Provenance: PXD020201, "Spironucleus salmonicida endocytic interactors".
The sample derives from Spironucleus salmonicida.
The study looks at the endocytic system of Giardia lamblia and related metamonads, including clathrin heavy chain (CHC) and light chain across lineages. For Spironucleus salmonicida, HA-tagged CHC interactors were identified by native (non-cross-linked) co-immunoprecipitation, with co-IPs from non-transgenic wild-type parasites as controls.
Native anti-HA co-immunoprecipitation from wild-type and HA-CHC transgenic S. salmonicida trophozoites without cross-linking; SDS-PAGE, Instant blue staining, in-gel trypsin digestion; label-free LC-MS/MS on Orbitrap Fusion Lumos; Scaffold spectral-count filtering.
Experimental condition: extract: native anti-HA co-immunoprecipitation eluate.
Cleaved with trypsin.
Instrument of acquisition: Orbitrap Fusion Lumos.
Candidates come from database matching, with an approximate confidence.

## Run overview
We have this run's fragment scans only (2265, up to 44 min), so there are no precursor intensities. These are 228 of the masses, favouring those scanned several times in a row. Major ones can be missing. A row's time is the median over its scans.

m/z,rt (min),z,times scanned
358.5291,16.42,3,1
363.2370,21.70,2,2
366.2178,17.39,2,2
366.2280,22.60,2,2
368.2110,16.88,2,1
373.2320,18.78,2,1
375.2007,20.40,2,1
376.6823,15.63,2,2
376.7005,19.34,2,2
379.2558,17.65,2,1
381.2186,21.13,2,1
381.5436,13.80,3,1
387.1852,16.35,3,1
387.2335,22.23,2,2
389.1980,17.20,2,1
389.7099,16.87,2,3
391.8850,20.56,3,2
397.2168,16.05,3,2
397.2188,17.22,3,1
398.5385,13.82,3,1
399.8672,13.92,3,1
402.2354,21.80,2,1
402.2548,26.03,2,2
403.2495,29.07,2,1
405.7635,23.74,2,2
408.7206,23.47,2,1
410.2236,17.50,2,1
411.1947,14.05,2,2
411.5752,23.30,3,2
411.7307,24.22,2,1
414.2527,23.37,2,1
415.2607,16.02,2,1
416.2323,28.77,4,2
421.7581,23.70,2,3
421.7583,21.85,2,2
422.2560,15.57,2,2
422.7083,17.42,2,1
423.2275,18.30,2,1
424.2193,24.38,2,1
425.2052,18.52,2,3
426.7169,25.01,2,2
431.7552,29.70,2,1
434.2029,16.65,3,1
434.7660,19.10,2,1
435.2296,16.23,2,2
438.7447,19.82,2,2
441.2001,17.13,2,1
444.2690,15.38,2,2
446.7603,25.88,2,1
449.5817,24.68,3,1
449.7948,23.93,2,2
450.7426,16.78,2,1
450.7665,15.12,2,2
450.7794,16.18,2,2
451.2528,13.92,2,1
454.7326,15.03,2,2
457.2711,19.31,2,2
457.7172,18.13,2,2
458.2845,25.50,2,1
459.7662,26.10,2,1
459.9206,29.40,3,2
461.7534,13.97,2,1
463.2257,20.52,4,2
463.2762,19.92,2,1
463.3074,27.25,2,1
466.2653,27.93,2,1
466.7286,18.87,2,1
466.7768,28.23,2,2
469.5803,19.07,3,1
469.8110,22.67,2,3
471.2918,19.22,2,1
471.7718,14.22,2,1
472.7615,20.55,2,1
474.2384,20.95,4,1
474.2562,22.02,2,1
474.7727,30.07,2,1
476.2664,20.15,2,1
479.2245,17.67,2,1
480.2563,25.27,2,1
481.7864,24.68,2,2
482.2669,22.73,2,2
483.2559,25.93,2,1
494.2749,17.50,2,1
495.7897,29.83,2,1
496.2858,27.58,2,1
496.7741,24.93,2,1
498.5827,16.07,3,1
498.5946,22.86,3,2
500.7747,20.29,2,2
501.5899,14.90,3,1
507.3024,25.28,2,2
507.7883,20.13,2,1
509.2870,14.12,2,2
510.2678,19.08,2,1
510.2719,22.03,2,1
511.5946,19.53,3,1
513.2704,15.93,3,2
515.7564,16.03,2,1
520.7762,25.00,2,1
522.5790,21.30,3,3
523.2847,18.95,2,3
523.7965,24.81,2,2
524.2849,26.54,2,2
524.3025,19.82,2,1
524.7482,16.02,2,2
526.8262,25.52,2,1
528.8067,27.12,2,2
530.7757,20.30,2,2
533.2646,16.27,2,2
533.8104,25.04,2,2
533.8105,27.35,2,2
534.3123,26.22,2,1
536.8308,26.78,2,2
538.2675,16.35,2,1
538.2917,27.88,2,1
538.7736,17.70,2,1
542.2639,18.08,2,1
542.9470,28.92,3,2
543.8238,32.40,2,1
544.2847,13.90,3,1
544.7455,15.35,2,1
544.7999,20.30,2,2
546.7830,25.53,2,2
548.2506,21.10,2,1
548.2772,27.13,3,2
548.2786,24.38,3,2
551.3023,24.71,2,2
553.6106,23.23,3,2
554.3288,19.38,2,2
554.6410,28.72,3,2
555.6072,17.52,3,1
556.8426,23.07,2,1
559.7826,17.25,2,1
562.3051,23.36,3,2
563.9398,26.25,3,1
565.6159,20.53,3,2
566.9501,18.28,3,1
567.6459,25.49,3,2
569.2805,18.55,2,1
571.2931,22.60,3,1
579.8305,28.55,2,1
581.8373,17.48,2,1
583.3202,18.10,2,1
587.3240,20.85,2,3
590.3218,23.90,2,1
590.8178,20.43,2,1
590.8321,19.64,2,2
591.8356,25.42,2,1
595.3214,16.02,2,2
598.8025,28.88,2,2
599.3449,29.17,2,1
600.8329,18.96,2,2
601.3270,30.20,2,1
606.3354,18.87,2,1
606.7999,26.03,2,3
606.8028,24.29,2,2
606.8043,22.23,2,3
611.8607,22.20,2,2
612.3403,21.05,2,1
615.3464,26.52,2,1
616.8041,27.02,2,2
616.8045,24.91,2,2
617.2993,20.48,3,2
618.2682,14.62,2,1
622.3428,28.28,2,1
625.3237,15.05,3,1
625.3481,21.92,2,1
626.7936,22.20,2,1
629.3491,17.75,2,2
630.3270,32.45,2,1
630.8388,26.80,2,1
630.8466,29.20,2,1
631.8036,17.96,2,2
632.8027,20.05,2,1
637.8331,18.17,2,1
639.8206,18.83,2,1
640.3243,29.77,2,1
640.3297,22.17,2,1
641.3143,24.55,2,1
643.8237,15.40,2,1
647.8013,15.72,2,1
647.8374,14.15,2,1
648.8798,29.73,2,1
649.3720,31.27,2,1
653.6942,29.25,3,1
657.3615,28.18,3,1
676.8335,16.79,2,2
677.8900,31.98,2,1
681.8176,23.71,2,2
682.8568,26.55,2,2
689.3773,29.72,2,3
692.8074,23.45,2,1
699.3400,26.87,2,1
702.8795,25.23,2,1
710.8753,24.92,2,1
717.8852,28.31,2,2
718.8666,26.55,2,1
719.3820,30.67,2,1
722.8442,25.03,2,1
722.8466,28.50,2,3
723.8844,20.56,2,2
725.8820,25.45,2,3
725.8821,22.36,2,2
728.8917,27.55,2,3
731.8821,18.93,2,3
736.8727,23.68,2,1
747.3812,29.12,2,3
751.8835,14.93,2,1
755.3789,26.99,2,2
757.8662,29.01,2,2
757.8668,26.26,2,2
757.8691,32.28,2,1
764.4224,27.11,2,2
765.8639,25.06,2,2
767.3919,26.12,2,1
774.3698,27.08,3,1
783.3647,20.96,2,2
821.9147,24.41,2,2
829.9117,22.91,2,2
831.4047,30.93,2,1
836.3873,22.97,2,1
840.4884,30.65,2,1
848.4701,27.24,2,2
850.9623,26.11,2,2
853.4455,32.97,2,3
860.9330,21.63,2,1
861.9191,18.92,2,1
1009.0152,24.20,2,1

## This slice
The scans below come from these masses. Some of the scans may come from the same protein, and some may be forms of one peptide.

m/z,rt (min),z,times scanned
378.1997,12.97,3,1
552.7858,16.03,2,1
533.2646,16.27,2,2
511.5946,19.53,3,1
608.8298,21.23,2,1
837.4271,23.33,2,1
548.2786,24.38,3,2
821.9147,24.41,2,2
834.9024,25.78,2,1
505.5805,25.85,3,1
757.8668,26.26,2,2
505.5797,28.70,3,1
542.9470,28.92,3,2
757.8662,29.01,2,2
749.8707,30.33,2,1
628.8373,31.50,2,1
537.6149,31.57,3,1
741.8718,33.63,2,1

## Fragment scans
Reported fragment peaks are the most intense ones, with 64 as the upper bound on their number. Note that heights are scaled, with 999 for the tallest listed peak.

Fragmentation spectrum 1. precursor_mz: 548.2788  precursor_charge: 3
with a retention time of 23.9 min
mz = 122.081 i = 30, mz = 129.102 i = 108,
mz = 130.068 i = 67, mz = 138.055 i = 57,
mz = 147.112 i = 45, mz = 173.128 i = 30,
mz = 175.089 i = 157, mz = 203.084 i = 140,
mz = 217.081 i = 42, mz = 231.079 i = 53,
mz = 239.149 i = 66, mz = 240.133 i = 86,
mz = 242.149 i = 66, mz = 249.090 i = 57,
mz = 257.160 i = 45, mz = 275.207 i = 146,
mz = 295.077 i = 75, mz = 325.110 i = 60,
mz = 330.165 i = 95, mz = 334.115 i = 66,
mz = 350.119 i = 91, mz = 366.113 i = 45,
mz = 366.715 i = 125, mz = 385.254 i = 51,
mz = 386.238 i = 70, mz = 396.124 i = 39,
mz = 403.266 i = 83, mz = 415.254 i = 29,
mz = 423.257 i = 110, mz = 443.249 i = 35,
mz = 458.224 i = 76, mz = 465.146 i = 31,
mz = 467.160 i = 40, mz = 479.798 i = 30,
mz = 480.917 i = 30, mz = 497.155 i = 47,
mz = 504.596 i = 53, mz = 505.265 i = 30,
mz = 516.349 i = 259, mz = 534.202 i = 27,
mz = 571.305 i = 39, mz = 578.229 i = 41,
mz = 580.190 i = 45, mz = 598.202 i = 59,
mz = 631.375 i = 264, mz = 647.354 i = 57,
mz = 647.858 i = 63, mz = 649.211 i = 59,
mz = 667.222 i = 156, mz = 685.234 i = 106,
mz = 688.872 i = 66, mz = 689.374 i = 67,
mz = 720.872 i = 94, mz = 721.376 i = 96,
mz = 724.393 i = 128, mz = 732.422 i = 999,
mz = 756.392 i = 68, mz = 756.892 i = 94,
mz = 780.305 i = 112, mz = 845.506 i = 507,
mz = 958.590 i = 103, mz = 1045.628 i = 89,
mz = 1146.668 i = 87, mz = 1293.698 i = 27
ID: MAM(ox)M(ox)TSIITDLQKK
Confidence: 0.99
Source protein: Clathrin heavy chain (SS50377_14164, V6LQ88)
Annotation: 129.10 is y1-H2O, 147.11 is y1, 175.09 is a2, 203.08 is b2, 217.08 is int. TD, 231.08 is int. M(ox)T-H2O, 242.15 is int. LQ, 249.09 is int. M(ox)T, 257.16 is int. QK, 275.21 is y2, 295.08 is int. M(ox)M(ox), 330.17 is int. ITD, 350.12 is b3, 366.11 is int. AM(ox)M(ox), 366.72 is y6^2, 385.25 is y3-H2O, 386.24 is y3-NH3, 396.12 is int. M(ox)M(ox)T, 403.27 is y3, 415.25 is int. TSII, 423.26 is y7^2, 443.25 is int. IITD, 458.22 is int. TDLQ, 467.16 is int. AM(ox)M(ox)T, 479.80 is y8^2, 480.92 is y12^3, 497.16 is b4, 504.60 is y13^3, 516.35 is y4, 534.20 is b5-CH4SO, 580.19 is b5-H2O, 598.20 is b5, 631.38 is y5, 647.35 is y11^2, 647.86 is y11^2 isotope, 667.22 is b6-H2O, 685.23 is b6, 688.87 is y12-CH4SO^2, 689.37 is y12-CH4SO^2 isotope, 720.87 is y12^2, 721.38 is y12^2 isotope, 724.39 is y13-CH4SO^2, 732.42 is y6, 756.39 is y13^2, 756.89 is y13^2 isotope, 780.31 is b7-H2O, 845.51 is y7, 958.59 is y8, 1045.63 is y9, 1146.67 is y10, 1293.70 is y11

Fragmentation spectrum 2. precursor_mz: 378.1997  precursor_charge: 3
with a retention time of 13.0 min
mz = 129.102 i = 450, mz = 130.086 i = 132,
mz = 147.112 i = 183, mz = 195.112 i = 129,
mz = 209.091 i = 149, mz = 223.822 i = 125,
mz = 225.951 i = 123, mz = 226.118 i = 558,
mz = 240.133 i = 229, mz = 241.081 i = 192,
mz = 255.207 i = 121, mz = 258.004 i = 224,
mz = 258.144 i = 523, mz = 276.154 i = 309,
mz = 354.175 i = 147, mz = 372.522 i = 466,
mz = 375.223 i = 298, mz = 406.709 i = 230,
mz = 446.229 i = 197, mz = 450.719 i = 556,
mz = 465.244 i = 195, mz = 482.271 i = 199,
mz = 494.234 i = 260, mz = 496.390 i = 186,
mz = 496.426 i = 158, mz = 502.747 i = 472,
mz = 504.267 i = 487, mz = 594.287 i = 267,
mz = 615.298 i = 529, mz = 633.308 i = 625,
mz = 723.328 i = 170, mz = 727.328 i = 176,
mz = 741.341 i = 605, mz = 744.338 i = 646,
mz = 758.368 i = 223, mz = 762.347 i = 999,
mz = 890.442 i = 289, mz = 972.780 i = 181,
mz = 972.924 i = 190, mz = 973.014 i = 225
ID: KNKEEEVEK
Confidence: 0.99
Source protein: Clathrin heavy chain (SS50377_14164, V6LQ88)
Annotation: 129.10 is y1-H2O, 130.09 is y1-NH3, 147.11 is y1, 226.12 is b2-NH3, 258.14 is y2-H2O, 276.15 is y2, 372.52 is prec-NH3^3, 375.22 is y3, 482.27 is b4-H2O, 494.23 is y8-NH3^2, 502.75 is y8^2, 504.27 is y4, 615.30 is y5-H2O, 633.31 is y5, 741.34 is b6-NH3, 744.34 is y6-H2O, 758.37 is b6, 762.35 is y6, 890.44 is y7

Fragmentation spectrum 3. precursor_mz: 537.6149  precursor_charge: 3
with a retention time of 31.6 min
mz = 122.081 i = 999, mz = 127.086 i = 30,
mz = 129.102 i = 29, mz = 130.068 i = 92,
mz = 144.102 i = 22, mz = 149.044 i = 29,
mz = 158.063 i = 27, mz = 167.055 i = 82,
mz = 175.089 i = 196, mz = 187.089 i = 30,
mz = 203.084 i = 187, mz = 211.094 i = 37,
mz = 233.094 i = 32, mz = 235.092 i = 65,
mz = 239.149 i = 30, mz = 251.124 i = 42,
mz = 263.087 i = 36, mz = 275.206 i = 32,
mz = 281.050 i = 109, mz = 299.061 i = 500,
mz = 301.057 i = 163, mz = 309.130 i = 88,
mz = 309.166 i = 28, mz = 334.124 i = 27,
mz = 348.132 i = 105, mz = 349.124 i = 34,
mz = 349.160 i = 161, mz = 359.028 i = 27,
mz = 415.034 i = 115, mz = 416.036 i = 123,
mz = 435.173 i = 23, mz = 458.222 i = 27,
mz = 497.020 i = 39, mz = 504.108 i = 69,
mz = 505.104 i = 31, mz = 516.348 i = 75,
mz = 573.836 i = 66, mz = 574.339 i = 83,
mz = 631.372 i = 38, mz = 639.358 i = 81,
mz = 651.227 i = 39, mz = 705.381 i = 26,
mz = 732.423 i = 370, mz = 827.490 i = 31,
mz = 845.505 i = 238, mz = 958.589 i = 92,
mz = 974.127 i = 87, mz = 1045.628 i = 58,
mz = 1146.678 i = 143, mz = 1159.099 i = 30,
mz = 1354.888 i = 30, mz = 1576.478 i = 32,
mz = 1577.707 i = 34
Compared with scan 1, the neutral mass is about 31.99 Da lighter. Recurring here: that scan's y2, y4, y5, y6, y7, y8, y9 and y10.
ID: MAMMTSIITDLQKK
Confidence: 0.99
Source protein: Clathrin heavy chain (SS50377_14164, V6LQ88)
Annotation: 129.10 is y1-H2O, 175.09 is a2, 203.08 is b2, 275.21 is y2, 334.12 is b3, 435.17 is int. AMMT, 458.22 is int. TDLQ, 516.35 is y4, 573.84 is y10^2, 574.34 is y10^2 isotope, 631.37 is y5, 639.36 is y11^2, 732.42 is y6, 827.49 is y7-H2O, 845.51 is y7, 958.59 is y8, 1045.63 is y9, 1146.68 is y10

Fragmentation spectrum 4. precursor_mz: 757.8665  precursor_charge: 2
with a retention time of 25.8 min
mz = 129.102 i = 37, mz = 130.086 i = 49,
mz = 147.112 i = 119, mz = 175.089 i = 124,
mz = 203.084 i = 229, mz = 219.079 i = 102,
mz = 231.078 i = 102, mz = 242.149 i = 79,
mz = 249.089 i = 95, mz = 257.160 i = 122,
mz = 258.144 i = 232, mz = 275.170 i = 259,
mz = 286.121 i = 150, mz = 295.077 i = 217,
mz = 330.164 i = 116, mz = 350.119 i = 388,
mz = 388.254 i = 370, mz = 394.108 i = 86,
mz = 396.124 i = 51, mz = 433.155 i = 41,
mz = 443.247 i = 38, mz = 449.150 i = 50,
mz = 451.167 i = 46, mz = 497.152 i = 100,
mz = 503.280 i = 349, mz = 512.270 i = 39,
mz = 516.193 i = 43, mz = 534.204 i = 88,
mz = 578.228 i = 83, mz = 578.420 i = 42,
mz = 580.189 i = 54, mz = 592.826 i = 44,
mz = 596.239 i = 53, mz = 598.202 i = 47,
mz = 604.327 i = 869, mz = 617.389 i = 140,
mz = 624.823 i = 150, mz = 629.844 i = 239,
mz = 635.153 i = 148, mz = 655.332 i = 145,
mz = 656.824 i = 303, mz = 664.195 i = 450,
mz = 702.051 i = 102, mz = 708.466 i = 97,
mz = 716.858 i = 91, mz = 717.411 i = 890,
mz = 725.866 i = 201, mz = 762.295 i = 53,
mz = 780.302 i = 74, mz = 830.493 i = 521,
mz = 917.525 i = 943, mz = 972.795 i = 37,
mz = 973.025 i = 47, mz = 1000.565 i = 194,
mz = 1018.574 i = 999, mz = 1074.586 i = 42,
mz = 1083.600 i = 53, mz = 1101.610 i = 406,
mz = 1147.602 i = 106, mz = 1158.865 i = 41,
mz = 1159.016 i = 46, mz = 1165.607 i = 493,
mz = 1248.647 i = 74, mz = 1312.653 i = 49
Relative to scan 1, the neutral mass is about 128.10 Da lighter. The peaks in common include that scan's b2, b3, b4, b5 and y1. Moved by the same mass: that scan's y3 to 275.17 (y2 here), y4 to 388.25 (y3 here), y5 to 503.28 (y4 here), y6 to 604.33 (y5 here), y7 to 717.41 (y6 here).
ID: MAM(ox)M(ox)TSIITDLQK
Confidence: 0.99
Source protein: Clathrin heavy chain (SS50377_14164, V6LQ88)
Annotation: 129.10 is y1-H2O, 130.09 is y1-NH3, 147.11 is y1, 175.09 is a2, 203.08 is b2, 219.08 is int. AM(ox), 231.08 is int. M(ox)T-H2O, 242.15 is int. LQ, 249.09 is int. M(ox)T, 257.16 is y2-H2O, 258.14 is y2-NH3, 275.17 is y2, 286.12 is b3-CH4SO, 295.08 is int. M(ox)M(ox), 330.16 is int. ITD, 350.12 is b3, 388.25 is y3, 396.12 is int. M(ox)M(ox)T, 433.16 is b4-CH4SO, 443.25 is int. IITD, 497.15 is b4, 503.28 is y4, 534.20 is b5-CH4SO, 580.19 is b5-H2O, 598.20 is b5, 604.33 is y5, 624.82 is y11-CH4SO^2, 656.82 is y11^2, 717.41 is y6, 725.87 is prec-CH4SO^2, 780.30 is b7-H2O, 830.49 is y7, 917.53 is y8, 1000.57 is y9-H2O, 1018.57 is y9, 1101.61 is y10-CH4SO, 1147.60 is y10-H2O, 1165.61 is y10, 1248.65 is y11-CH4SO, 1312.65 is y11

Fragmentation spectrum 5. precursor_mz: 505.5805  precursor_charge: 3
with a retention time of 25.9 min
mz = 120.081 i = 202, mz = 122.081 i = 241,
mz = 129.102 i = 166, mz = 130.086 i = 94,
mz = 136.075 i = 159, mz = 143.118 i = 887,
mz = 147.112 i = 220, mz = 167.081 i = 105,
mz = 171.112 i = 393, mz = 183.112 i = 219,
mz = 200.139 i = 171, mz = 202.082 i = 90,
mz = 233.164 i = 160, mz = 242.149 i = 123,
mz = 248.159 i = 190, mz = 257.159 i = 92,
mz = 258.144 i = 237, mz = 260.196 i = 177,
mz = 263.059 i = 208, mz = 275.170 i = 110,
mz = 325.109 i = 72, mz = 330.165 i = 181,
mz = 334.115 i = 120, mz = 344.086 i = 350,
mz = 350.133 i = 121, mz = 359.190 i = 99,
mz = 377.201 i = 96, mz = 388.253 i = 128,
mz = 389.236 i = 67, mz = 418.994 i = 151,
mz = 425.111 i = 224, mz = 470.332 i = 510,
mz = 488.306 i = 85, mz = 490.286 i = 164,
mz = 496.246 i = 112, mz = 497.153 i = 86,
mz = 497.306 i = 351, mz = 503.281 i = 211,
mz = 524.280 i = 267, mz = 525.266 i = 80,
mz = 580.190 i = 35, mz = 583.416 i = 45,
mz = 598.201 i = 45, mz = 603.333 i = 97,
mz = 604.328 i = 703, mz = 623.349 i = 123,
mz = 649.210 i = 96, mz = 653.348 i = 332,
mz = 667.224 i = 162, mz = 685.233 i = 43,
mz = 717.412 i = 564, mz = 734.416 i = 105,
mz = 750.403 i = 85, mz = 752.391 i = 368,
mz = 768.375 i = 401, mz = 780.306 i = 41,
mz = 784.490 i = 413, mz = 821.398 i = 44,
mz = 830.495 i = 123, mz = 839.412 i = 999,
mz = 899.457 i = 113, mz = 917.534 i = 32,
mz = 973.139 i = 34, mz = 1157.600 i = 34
ID: MAM(ox)M(ox)TSIITDLQK
Confidence: 0.45
Not ruled out: M(ox)AMM(ox)TSIITDLQK - 0.30; M(ox)AM(ox)MTSIITDLQK - 0.20
Source protein: Clathrin heavy chain (SS50377_14164, V6LQ88)
Annotation, assuming the first: 129.10 is y1-H2O, 130.09 is y1-NH3, 147.11 is y1, 257.16 is y2-H2O, 258.14 is y2-NH3, 275.17 is y2, 330.17 is int. ITD, 388.25 is y3, 497.15 is b4, 503.28 is y4, 580.19 is b5-H2O, 598.20 is b5, 604.33 is y5, 667.22 is b6-H2O, 685.23 is b6, 717.41 is y6, 780.31 is b7-H2O, 830.50 is y7, 917.53 is y8

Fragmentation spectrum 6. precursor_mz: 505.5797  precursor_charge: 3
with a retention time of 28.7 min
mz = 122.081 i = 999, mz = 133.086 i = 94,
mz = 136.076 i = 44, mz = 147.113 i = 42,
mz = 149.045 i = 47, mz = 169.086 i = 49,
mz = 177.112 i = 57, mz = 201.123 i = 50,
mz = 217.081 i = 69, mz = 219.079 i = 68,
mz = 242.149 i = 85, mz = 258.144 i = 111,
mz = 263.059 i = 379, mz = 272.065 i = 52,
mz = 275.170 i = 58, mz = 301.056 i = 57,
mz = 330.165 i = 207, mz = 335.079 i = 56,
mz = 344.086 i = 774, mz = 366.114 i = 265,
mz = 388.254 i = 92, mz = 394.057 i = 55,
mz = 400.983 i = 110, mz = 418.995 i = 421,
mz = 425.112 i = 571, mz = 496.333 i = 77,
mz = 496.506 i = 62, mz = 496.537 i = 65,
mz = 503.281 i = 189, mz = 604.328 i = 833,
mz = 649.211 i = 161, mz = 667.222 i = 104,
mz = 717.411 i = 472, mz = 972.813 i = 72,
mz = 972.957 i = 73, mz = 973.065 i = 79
The same neutral mass as scan 4, at another charge, but 3 min later. A modification may sit on another residue here, which would move the fragments between the two sites. Shared peaks include scan 4's y1, y2, y3, y4, y5 and y6.
ID: M(ox)AM(ox)MTSIITDLQK
Confidence: 0.95
Source protein: Clathrin heavy chain (SS50377_14164, V6LQ88)
Annotation: 147.11 is y1, 219.08 is b2, 258.14 is y2-NH3, 275.17 is y2, 330.17 is int. ITD, 366.11 is b3, 388.25 is y3, 503.28 is y4, 604.33 is y5, 667.22 is b6-H2O, 717.41 is y6

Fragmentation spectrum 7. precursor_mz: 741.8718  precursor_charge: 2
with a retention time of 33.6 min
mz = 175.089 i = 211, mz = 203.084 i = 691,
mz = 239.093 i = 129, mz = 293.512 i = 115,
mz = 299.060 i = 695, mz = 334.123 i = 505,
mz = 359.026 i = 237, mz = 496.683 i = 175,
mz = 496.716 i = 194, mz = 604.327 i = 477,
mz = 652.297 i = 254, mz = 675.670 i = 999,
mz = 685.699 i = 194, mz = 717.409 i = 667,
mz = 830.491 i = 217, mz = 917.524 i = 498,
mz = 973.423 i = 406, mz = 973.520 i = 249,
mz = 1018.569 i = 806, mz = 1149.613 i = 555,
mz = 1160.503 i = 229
Compared with scan 6, this peptide measures about 31.99 Da lighter. Shared peaks include scan 6's y5 and y6. Shifted by that mass: that scan's b3 to 334.12.
ID: MAMMTSIITDLQK
Confidence: 0.99
Source protein: Clathrin heavy chain (SS50377_14164, V6LQ88)
Annotation: 175.09 is a2, 203.08 is b2, 334.12 is b3, 604.33 is y5, 717.41 is y6, 830.49 is y7, 917.52 is y8, 1018.57 is y9, 1149.61 is y10

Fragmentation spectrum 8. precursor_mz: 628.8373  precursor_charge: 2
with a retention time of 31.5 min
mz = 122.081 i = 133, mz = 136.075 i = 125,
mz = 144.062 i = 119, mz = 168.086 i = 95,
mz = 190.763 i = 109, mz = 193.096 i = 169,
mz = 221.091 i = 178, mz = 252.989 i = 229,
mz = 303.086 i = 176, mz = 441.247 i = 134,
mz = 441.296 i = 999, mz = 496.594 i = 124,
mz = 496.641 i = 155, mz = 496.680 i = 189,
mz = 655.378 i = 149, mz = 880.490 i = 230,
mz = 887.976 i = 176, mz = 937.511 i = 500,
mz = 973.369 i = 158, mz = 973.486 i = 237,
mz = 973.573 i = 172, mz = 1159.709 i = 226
ID: GYVGPQFLFTK
Confidence: 0.90
Source protein: 5'-3' exoribonuclease (SS50377_13540, V6LRY8)
Annotation: 136.08 is imm(Y), 193.10 is a2, 221.09 is b2, 655.38 is y5, 880.49 is y7, 937.51 is y8

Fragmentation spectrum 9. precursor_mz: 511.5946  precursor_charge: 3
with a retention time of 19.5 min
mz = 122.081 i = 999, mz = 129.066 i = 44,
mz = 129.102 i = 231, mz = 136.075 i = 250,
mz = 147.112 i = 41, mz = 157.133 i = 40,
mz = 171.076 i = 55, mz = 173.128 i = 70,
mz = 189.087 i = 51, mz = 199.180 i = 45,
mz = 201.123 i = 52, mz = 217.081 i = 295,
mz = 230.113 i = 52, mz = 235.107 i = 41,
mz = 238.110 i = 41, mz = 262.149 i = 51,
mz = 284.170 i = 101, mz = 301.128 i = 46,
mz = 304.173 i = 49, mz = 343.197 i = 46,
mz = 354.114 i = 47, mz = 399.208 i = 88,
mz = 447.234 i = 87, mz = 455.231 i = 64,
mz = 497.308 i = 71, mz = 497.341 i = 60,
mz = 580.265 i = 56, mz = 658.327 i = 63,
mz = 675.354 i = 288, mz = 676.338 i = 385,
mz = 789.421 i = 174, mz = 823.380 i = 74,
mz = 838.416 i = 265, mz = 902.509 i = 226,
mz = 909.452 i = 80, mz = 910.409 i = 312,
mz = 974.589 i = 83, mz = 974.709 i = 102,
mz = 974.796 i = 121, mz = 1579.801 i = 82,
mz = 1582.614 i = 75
ID: TDANTQLITQYHK
Confidence: 0.99
Source protein: Uncharacterized protein (SS50377_12200, V6M3E1)
Annotation: 129.10 is y1-H2O, 136.08 is imm(Y), 147.11 is y1, 189.09 is a2, 217.08 is b2, 284.17 is y2, 343.20 is int. TQL, 447.23 is y3, 658.33 is y5-H2O, 676.34 is y5, 789.42 is y6, 902.51 is y7
Likely also present: LAYYIHSR (2+, m/z 511.77): 262.15 is y2, 399.21 is y3, 675.35 is y5, 838.42 is y6, 909.45 is y7

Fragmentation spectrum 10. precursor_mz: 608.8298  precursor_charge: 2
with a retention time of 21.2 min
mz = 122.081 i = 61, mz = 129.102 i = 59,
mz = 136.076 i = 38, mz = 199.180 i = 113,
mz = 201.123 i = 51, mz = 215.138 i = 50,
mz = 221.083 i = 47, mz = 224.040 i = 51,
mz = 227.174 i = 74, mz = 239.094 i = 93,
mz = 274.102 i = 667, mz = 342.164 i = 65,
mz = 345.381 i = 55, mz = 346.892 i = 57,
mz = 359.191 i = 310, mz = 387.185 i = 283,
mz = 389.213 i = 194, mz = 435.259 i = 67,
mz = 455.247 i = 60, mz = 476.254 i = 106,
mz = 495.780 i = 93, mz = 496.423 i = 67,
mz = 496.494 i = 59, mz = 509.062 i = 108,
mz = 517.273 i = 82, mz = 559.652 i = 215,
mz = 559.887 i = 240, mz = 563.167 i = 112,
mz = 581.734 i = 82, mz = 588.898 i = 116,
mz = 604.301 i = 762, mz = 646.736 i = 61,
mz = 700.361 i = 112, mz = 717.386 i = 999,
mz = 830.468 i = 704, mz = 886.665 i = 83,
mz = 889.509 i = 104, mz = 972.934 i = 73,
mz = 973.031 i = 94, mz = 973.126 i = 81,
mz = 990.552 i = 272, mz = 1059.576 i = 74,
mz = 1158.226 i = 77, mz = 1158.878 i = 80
ID: TGDILLSQNQK
Confidence: 0.99
Source protein: Uncharacterized protein (SS50377_12200, V6M3E1)
Annotation: 129.10 is y1-H2O, 199.18 is int. IL-CO, 201.12 is int. LS, 227.17 is int. IL, 274.10 is b3, 359.19 is a4, 387.19 is b4, 389.21 is y3, 517.27 is y4, 604.30 is y5, 700.36 is y6-NH3, 717.39 is y6, 830.47 is y7

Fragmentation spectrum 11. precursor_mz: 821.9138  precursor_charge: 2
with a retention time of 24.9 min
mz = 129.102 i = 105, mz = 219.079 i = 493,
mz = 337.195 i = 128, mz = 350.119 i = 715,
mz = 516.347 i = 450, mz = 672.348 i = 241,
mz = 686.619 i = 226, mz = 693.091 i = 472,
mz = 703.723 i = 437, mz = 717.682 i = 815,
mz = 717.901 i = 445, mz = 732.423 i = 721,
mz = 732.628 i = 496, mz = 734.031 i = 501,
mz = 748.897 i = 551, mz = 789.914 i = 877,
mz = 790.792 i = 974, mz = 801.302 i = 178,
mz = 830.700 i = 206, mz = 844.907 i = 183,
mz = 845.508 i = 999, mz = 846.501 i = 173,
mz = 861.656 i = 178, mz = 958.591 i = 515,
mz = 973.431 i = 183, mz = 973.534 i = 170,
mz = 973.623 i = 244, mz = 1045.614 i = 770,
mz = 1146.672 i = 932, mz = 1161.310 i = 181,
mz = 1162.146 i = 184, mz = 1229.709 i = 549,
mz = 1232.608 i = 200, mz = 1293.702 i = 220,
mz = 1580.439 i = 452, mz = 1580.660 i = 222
Same neutral mass as scan 1, in a different charge state. A modification may sit on another residue here, which would move the fragments between the two sites. The peaks in common include scan 1's b3, y4, y6, y7, y8, y9, y10 and y11.
ID: M(ox)AMM(ox)TSIITDLQKK
Confidence: 0.95
Source protein: Clathrin heavy chain (SS50377_14164, V6LQ88)
Annotation: 129.10 is y1-H2O, 219.08 is b2, 350.12 is b3, 516.35 is y4, 732.42 is y6, 789.91 is prec-CH4SO^2, 845.51 is y7, 958.59 is y8, 1045.61 is y9, 1146.67 is y10, 1229.71 is y11-CH4SO, 1293.70 is y11

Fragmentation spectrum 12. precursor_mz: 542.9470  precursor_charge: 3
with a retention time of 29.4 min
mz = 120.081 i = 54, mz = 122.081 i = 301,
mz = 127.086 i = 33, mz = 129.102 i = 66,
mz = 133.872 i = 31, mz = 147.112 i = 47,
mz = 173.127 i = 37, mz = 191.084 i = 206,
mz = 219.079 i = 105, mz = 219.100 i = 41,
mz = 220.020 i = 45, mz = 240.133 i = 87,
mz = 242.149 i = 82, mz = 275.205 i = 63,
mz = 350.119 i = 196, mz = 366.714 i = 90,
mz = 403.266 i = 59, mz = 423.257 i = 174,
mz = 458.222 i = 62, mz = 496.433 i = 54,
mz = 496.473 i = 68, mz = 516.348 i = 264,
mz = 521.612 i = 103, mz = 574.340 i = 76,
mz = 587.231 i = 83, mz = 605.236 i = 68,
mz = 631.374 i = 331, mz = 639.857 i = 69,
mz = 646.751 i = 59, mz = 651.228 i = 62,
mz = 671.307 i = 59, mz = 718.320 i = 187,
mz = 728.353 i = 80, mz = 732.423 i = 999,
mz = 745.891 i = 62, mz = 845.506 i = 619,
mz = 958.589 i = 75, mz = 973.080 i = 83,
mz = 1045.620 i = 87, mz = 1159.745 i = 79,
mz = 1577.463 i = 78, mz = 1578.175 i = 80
Relative to scan 11, the neutral mass is about 15.99 Da lighter. The peaks in common include scan 11's b2, b3, y4, y6, y7, y8 and y9.
ID: M(ox)AMMTSIITDLQKK
Confidence: 0.95
Source protein: Clathrin heavy chain (SS50377_14164, V6LQ88)
Annotation: 129.10 is y1-H2O, 147.11 is y1, 191.08 is a2, 219.08 is b2, 242.15 is int. LQ, 275.21 is y2, 350.12 is b3, 366.71 is y6^2, 403.27 is y3, 423.26 is y7^2, 458.22 is int. TDLQ, 516.35 is y4, 521.61 is prec-CH4SO^3, 605.24 is b6-CH4SO, 631.37 is y5, 651.23 is b6-H2O, 718.32 is b7-CH4SO, 732.42 is y6, 845.51 is y7, 958.59 is y8, 1045.62 is y9

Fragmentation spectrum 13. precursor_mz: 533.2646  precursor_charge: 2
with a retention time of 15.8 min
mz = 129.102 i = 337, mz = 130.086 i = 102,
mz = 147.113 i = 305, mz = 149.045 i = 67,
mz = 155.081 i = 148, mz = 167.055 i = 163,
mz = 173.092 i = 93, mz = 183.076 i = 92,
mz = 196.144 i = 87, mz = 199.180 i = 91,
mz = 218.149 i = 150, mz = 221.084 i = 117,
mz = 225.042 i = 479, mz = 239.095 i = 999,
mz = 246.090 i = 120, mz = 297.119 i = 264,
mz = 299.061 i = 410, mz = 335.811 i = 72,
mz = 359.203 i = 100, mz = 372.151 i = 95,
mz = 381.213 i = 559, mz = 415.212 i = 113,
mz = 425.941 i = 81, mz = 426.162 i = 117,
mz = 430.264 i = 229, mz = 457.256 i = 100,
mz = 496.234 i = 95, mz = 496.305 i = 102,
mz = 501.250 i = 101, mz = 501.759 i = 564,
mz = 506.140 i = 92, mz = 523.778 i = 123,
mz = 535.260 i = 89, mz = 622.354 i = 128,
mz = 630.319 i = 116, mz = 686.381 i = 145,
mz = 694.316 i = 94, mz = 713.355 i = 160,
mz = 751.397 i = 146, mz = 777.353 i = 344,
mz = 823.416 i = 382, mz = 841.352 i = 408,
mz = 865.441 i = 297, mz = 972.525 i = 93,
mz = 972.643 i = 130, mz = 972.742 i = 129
ID: EANEQIYAK
Confidence: 0.99
Source protein: Uncharacterized protein (SS50377_12200, V6M3E1)
Annotation: 129.10 is y1-H2O, 130.09 is y1-NH3, 147.11 is y1, 173.09 is a2, 183.08 is b2-H2O, 218.15 is y2, 297.12 is b3-H2O, 372.15 is int. NEQ, 381.21 is y3, 426.16 is b4-H2O, 622.35 is y5, 751.40 is y6, 865.44 is y7

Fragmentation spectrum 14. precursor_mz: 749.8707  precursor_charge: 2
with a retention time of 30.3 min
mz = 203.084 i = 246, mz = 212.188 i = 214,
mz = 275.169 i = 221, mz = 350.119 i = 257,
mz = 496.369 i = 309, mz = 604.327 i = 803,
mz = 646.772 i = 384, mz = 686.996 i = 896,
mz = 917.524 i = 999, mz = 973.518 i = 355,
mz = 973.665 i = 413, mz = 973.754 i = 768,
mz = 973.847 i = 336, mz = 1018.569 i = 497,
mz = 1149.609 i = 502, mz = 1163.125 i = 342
Compared with scan 6, this peptide measures about 15.99 Da lighter. The peaks in common include that scan's y2 and y5. Shifted by that mass: scan 6's b2 to 203.08, b3 to 350.12.
ID: MAM(ox)MTSIITDLQK
Confidence: 0.85
Not ruled out: M(ox)AMMTSIITDLQK - 0.10
Source protein: Clathrin heavy chain (SS50377_14164, V6LQ88)
Annotation, assuming the first: 203.08 is b2, 275.17 is y2, 350.12 is b3, 604.33 is y5, 917.52 is y8, 1018.57 is y9, 1149.61 is y10

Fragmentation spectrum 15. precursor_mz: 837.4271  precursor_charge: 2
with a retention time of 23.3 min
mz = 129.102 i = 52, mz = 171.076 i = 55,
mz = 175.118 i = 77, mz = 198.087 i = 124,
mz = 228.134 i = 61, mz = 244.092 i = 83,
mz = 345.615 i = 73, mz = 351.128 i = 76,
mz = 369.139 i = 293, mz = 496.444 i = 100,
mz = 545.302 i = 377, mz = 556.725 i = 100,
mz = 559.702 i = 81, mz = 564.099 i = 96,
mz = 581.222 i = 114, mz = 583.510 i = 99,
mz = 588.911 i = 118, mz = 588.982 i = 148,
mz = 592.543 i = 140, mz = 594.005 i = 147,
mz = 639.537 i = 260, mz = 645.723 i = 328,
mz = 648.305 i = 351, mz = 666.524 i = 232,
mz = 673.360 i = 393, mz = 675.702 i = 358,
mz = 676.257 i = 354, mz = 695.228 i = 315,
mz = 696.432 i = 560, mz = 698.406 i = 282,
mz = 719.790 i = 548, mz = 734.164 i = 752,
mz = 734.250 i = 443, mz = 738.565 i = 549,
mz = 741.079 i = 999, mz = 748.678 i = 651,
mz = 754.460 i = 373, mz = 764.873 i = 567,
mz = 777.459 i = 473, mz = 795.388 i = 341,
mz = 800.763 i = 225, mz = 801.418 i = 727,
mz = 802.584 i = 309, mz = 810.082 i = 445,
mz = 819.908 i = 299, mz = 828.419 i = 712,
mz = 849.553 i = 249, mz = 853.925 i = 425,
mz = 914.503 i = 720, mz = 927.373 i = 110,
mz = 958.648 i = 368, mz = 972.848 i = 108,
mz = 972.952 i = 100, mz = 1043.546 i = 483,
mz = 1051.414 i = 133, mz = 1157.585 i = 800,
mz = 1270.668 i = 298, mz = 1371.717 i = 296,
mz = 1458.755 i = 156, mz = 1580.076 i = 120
ID: QSSTLNELQQGELAR
Confidence: 0.99
Source protein: Uncharacterized protein (SS50377_12200, V6M3E1)
Annotation: 175.12 is y1, 198.09 is b2-H2O, 545.30 is y5, 673.36 is y6, 801.42 is y7, 828.42 is prec-H2O^2, 914.50 is y8, 1043.55 is y9, 1157.59 is y10, 1270.67 is y11, 1371.72 is y12, 1458.76 is y13

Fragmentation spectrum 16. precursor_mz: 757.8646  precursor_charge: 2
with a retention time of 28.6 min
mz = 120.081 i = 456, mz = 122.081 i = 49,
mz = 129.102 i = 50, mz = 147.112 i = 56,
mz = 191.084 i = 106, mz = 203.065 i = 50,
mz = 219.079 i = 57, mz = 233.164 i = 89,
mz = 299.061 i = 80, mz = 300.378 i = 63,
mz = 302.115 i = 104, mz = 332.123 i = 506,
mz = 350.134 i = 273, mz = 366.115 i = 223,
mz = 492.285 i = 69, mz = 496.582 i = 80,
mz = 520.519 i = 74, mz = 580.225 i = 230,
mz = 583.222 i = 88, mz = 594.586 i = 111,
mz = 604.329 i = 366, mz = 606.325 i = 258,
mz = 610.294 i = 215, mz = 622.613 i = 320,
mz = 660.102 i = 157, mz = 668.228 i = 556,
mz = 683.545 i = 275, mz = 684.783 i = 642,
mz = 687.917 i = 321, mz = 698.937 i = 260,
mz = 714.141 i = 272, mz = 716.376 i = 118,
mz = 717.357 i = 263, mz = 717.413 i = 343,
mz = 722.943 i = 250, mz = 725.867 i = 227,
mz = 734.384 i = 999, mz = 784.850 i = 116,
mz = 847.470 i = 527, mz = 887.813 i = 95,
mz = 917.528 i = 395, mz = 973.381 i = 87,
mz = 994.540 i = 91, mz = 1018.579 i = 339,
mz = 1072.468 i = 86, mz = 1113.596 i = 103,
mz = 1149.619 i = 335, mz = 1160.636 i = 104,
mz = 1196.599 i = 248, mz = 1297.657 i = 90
The same neutral mass as scan 6, in a different charge state and at about the same time. Shared peaks include scan 6's b2, b3, y1, y5 and y6.
ID: M(ox)AM(ox)MTSIITDLQK
Confidence: 0.99
Source protein: Clathrin heavy chain (SS50377_14164, V6LQ88)
Annotation: 129.10 is y1-H2O, 147.11 is y1, 191.08 is a2, 219.08 is b2, 302.12 is b3-CH4SO, 366.12 is b3, 604.33 is y5, 717.41 is y6, 725.87 is prec-CH4SO^2, 917.53 is y8, 1018.58 is y9, 1149.62 is y10

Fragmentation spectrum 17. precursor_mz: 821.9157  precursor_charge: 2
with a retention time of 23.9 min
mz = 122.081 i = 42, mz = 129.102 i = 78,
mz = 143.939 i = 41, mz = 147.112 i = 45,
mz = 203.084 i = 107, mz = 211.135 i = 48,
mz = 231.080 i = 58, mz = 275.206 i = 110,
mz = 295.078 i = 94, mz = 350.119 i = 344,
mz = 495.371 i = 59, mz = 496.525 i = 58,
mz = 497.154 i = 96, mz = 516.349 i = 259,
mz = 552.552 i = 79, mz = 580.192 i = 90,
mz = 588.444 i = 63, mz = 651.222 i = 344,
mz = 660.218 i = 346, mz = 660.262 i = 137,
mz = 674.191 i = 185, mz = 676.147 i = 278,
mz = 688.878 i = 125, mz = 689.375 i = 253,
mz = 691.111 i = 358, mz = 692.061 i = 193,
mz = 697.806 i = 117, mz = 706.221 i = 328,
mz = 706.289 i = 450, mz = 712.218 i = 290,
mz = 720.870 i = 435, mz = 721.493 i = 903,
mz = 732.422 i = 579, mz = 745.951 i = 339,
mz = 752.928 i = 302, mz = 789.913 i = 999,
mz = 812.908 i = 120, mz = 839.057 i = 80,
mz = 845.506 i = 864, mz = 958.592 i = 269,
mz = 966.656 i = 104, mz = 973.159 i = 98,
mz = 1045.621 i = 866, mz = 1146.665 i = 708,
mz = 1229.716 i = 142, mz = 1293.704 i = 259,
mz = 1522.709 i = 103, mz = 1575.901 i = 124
The same neutral mass as scan 1, in a different charge state and at about the same time. Shared peaks include scan 1's y4, y6, y7, y8, y9, y10, y11 and y12^2.
ID: MAM(ox)M(ox)TSIITDLQKK
Confidence: 0.99
Source protein: Clathrin heavy chain (SS50377_14164, V6LQ88)
Annotation: 129.10 is y1-H2O, 147.11 is y1, 203.08 is b2, 275.21 is y2, 295.08 is int. M(ox)M(ox), 350.12 is b3, 497.15 is b4, 516.35 is y4, 580.19 is b5-H2O, 688.88 is y12-CH4SO^2, 720.87 is y12^2, 732.42 is y6, 789.91 is prec-CH4SO^2, 812.91 is prec-H2O^2, 845.51 is y7, 958.59 is y8, 1045.62 is y9, 1146.67 is y10, 1293.70 is y11

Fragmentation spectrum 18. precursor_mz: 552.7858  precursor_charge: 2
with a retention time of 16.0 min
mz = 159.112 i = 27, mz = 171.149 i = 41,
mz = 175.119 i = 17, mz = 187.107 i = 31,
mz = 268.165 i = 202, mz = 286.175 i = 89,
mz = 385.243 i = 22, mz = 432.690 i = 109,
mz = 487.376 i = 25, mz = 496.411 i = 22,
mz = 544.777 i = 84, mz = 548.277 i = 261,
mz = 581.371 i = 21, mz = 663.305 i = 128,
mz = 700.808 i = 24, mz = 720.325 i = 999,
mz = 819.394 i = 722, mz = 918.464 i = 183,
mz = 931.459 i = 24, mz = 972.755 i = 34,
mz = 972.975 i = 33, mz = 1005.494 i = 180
ID: VSVVGDSQSAR
Confidence: 0.99
Source protein: Uncharacterized protein (SS50377_12200, V6M3E1)
Annotation: 159.11 is a2, 175.12 is y1, 187.11 is b2, 268.17 is b3-H2O, 286.18 is b3, 385.24 is b4, 548.28 is y5, 663.31 is y6, 720.33 is y7, 819.39 is y8, 918.46 is y9, 1005.49 is y10

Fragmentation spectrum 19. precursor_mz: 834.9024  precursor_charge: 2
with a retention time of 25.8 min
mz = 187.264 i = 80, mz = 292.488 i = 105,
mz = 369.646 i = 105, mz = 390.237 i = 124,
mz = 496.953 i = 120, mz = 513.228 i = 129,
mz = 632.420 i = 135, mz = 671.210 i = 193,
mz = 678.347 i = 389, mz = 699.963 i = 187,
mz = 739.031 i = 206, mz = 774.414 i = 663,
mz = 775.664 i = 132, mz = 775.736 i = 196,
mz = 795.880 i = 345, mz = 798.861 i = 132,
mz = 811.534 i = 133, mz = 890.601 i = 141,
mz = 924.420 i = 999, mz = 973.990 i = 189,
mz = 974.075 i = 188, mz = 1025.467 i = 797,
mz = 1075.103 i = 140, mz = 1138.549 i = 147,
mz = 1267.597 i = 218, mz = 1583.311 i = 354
ID: SVSGAEITPGTEFMSR
Confidence: 0.90
Source protein: 5'-3' exoribonuclease (SS50377_13540, V6LRY8)
Annotation: 513.23 is b6-H2O, 924.42 is y8, 1025.47 is y9, 1138.55 is y10, 1267.60 is y11

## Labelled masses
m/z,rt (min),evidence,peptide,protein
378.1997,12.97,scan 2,KNKEEEVEK,Clathrin heavy chain (V6LQ88)
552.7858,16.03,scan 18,VSVVGDSQSAR,Uncharacterized protein (V6M3E1)
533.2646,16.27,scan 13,EANEQIYAK,Uncharacterized protein (V6M3E1)
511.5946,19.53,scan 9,TDANTQLITQYHK,Uncharacterized protein (V6M3E1)
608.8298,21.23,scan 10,TGDILLSQNQK,Uncharacterized protein (V6M3E1)
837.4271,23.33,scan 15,QSSTLNELQQGELAR,Uncharacterized protein (V6M3E1)
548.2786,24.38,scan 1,MAM(ox)M(ox)TSIITDLQKK,Clathrin heavy chain (V6LQ88)
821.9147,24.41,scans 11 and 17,MAM(ox)M(ox)TSIITDLQKK,Clathrin heavy chain (V6LQ88)
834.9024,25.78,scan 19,SVSGAEITPGTEFMSR,5'-3' exoribonuclease (V6LRY8)
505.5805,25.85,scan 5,MAM(ox)M(ox)TSIITDLQK (site uncertain),Clathrin heavy chain (V6LQ88)
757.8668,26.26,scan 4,MAM(ox)M(ox)TSIITDLQK,Clathrin heavy chain (V6LQ88)
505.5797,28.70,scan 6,M(ox)AM(ox)MTSIITDLQK,Clathrin heavy chain (V6LQ88)
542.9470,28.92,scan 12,M(ox)AMMTSIITDLQKK,Clathrin heavy chain (V6LQ88)
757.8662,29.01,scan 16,M(ox)AM(ox)MTSIITDLQK,Clathrin heavy chain (V6LQ88)
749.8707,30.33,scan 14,MAM(ox)MTSIITDLQK (site uncertain),Clathrin heavy chain (V6LQ88)
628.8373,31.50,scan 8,GYVGPQFLFTK,5'-3' exoribonuclease (V6LRY8)
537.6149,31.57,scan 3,MAMMTSIITDLQKK,Clathrin heavy chain (V6LQ88)
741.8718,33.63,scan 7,MAMMTSIITDLQK,Clathrin heavy chain (V6LQ88)

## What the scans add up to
- Scans 1, 2, 3, 4, 5, 6, 7, 11, 12, 14, 16 and 17: 3 peptides of Clathrin heavy chain (SS50377_14164, V6LQ88). These scans cover residues 1819-1840 of its 1865 residues.
- Scans 8 and 19: 2 peptides of 5'-3' exoribonuclease (SS50377_13540, V6LRY8). These scans cover residues 127-142 and 713-723 of its 1601 residues.
- Scans 9, 10, 13, 15 and 18: 5 peptides of Uncharacterized protein (SS50377_12200, V6M3E1). These scans cover residues 205-215, 301-311, 1286-1298, 1335-1349 and 1428-1436 of its 1624 residues.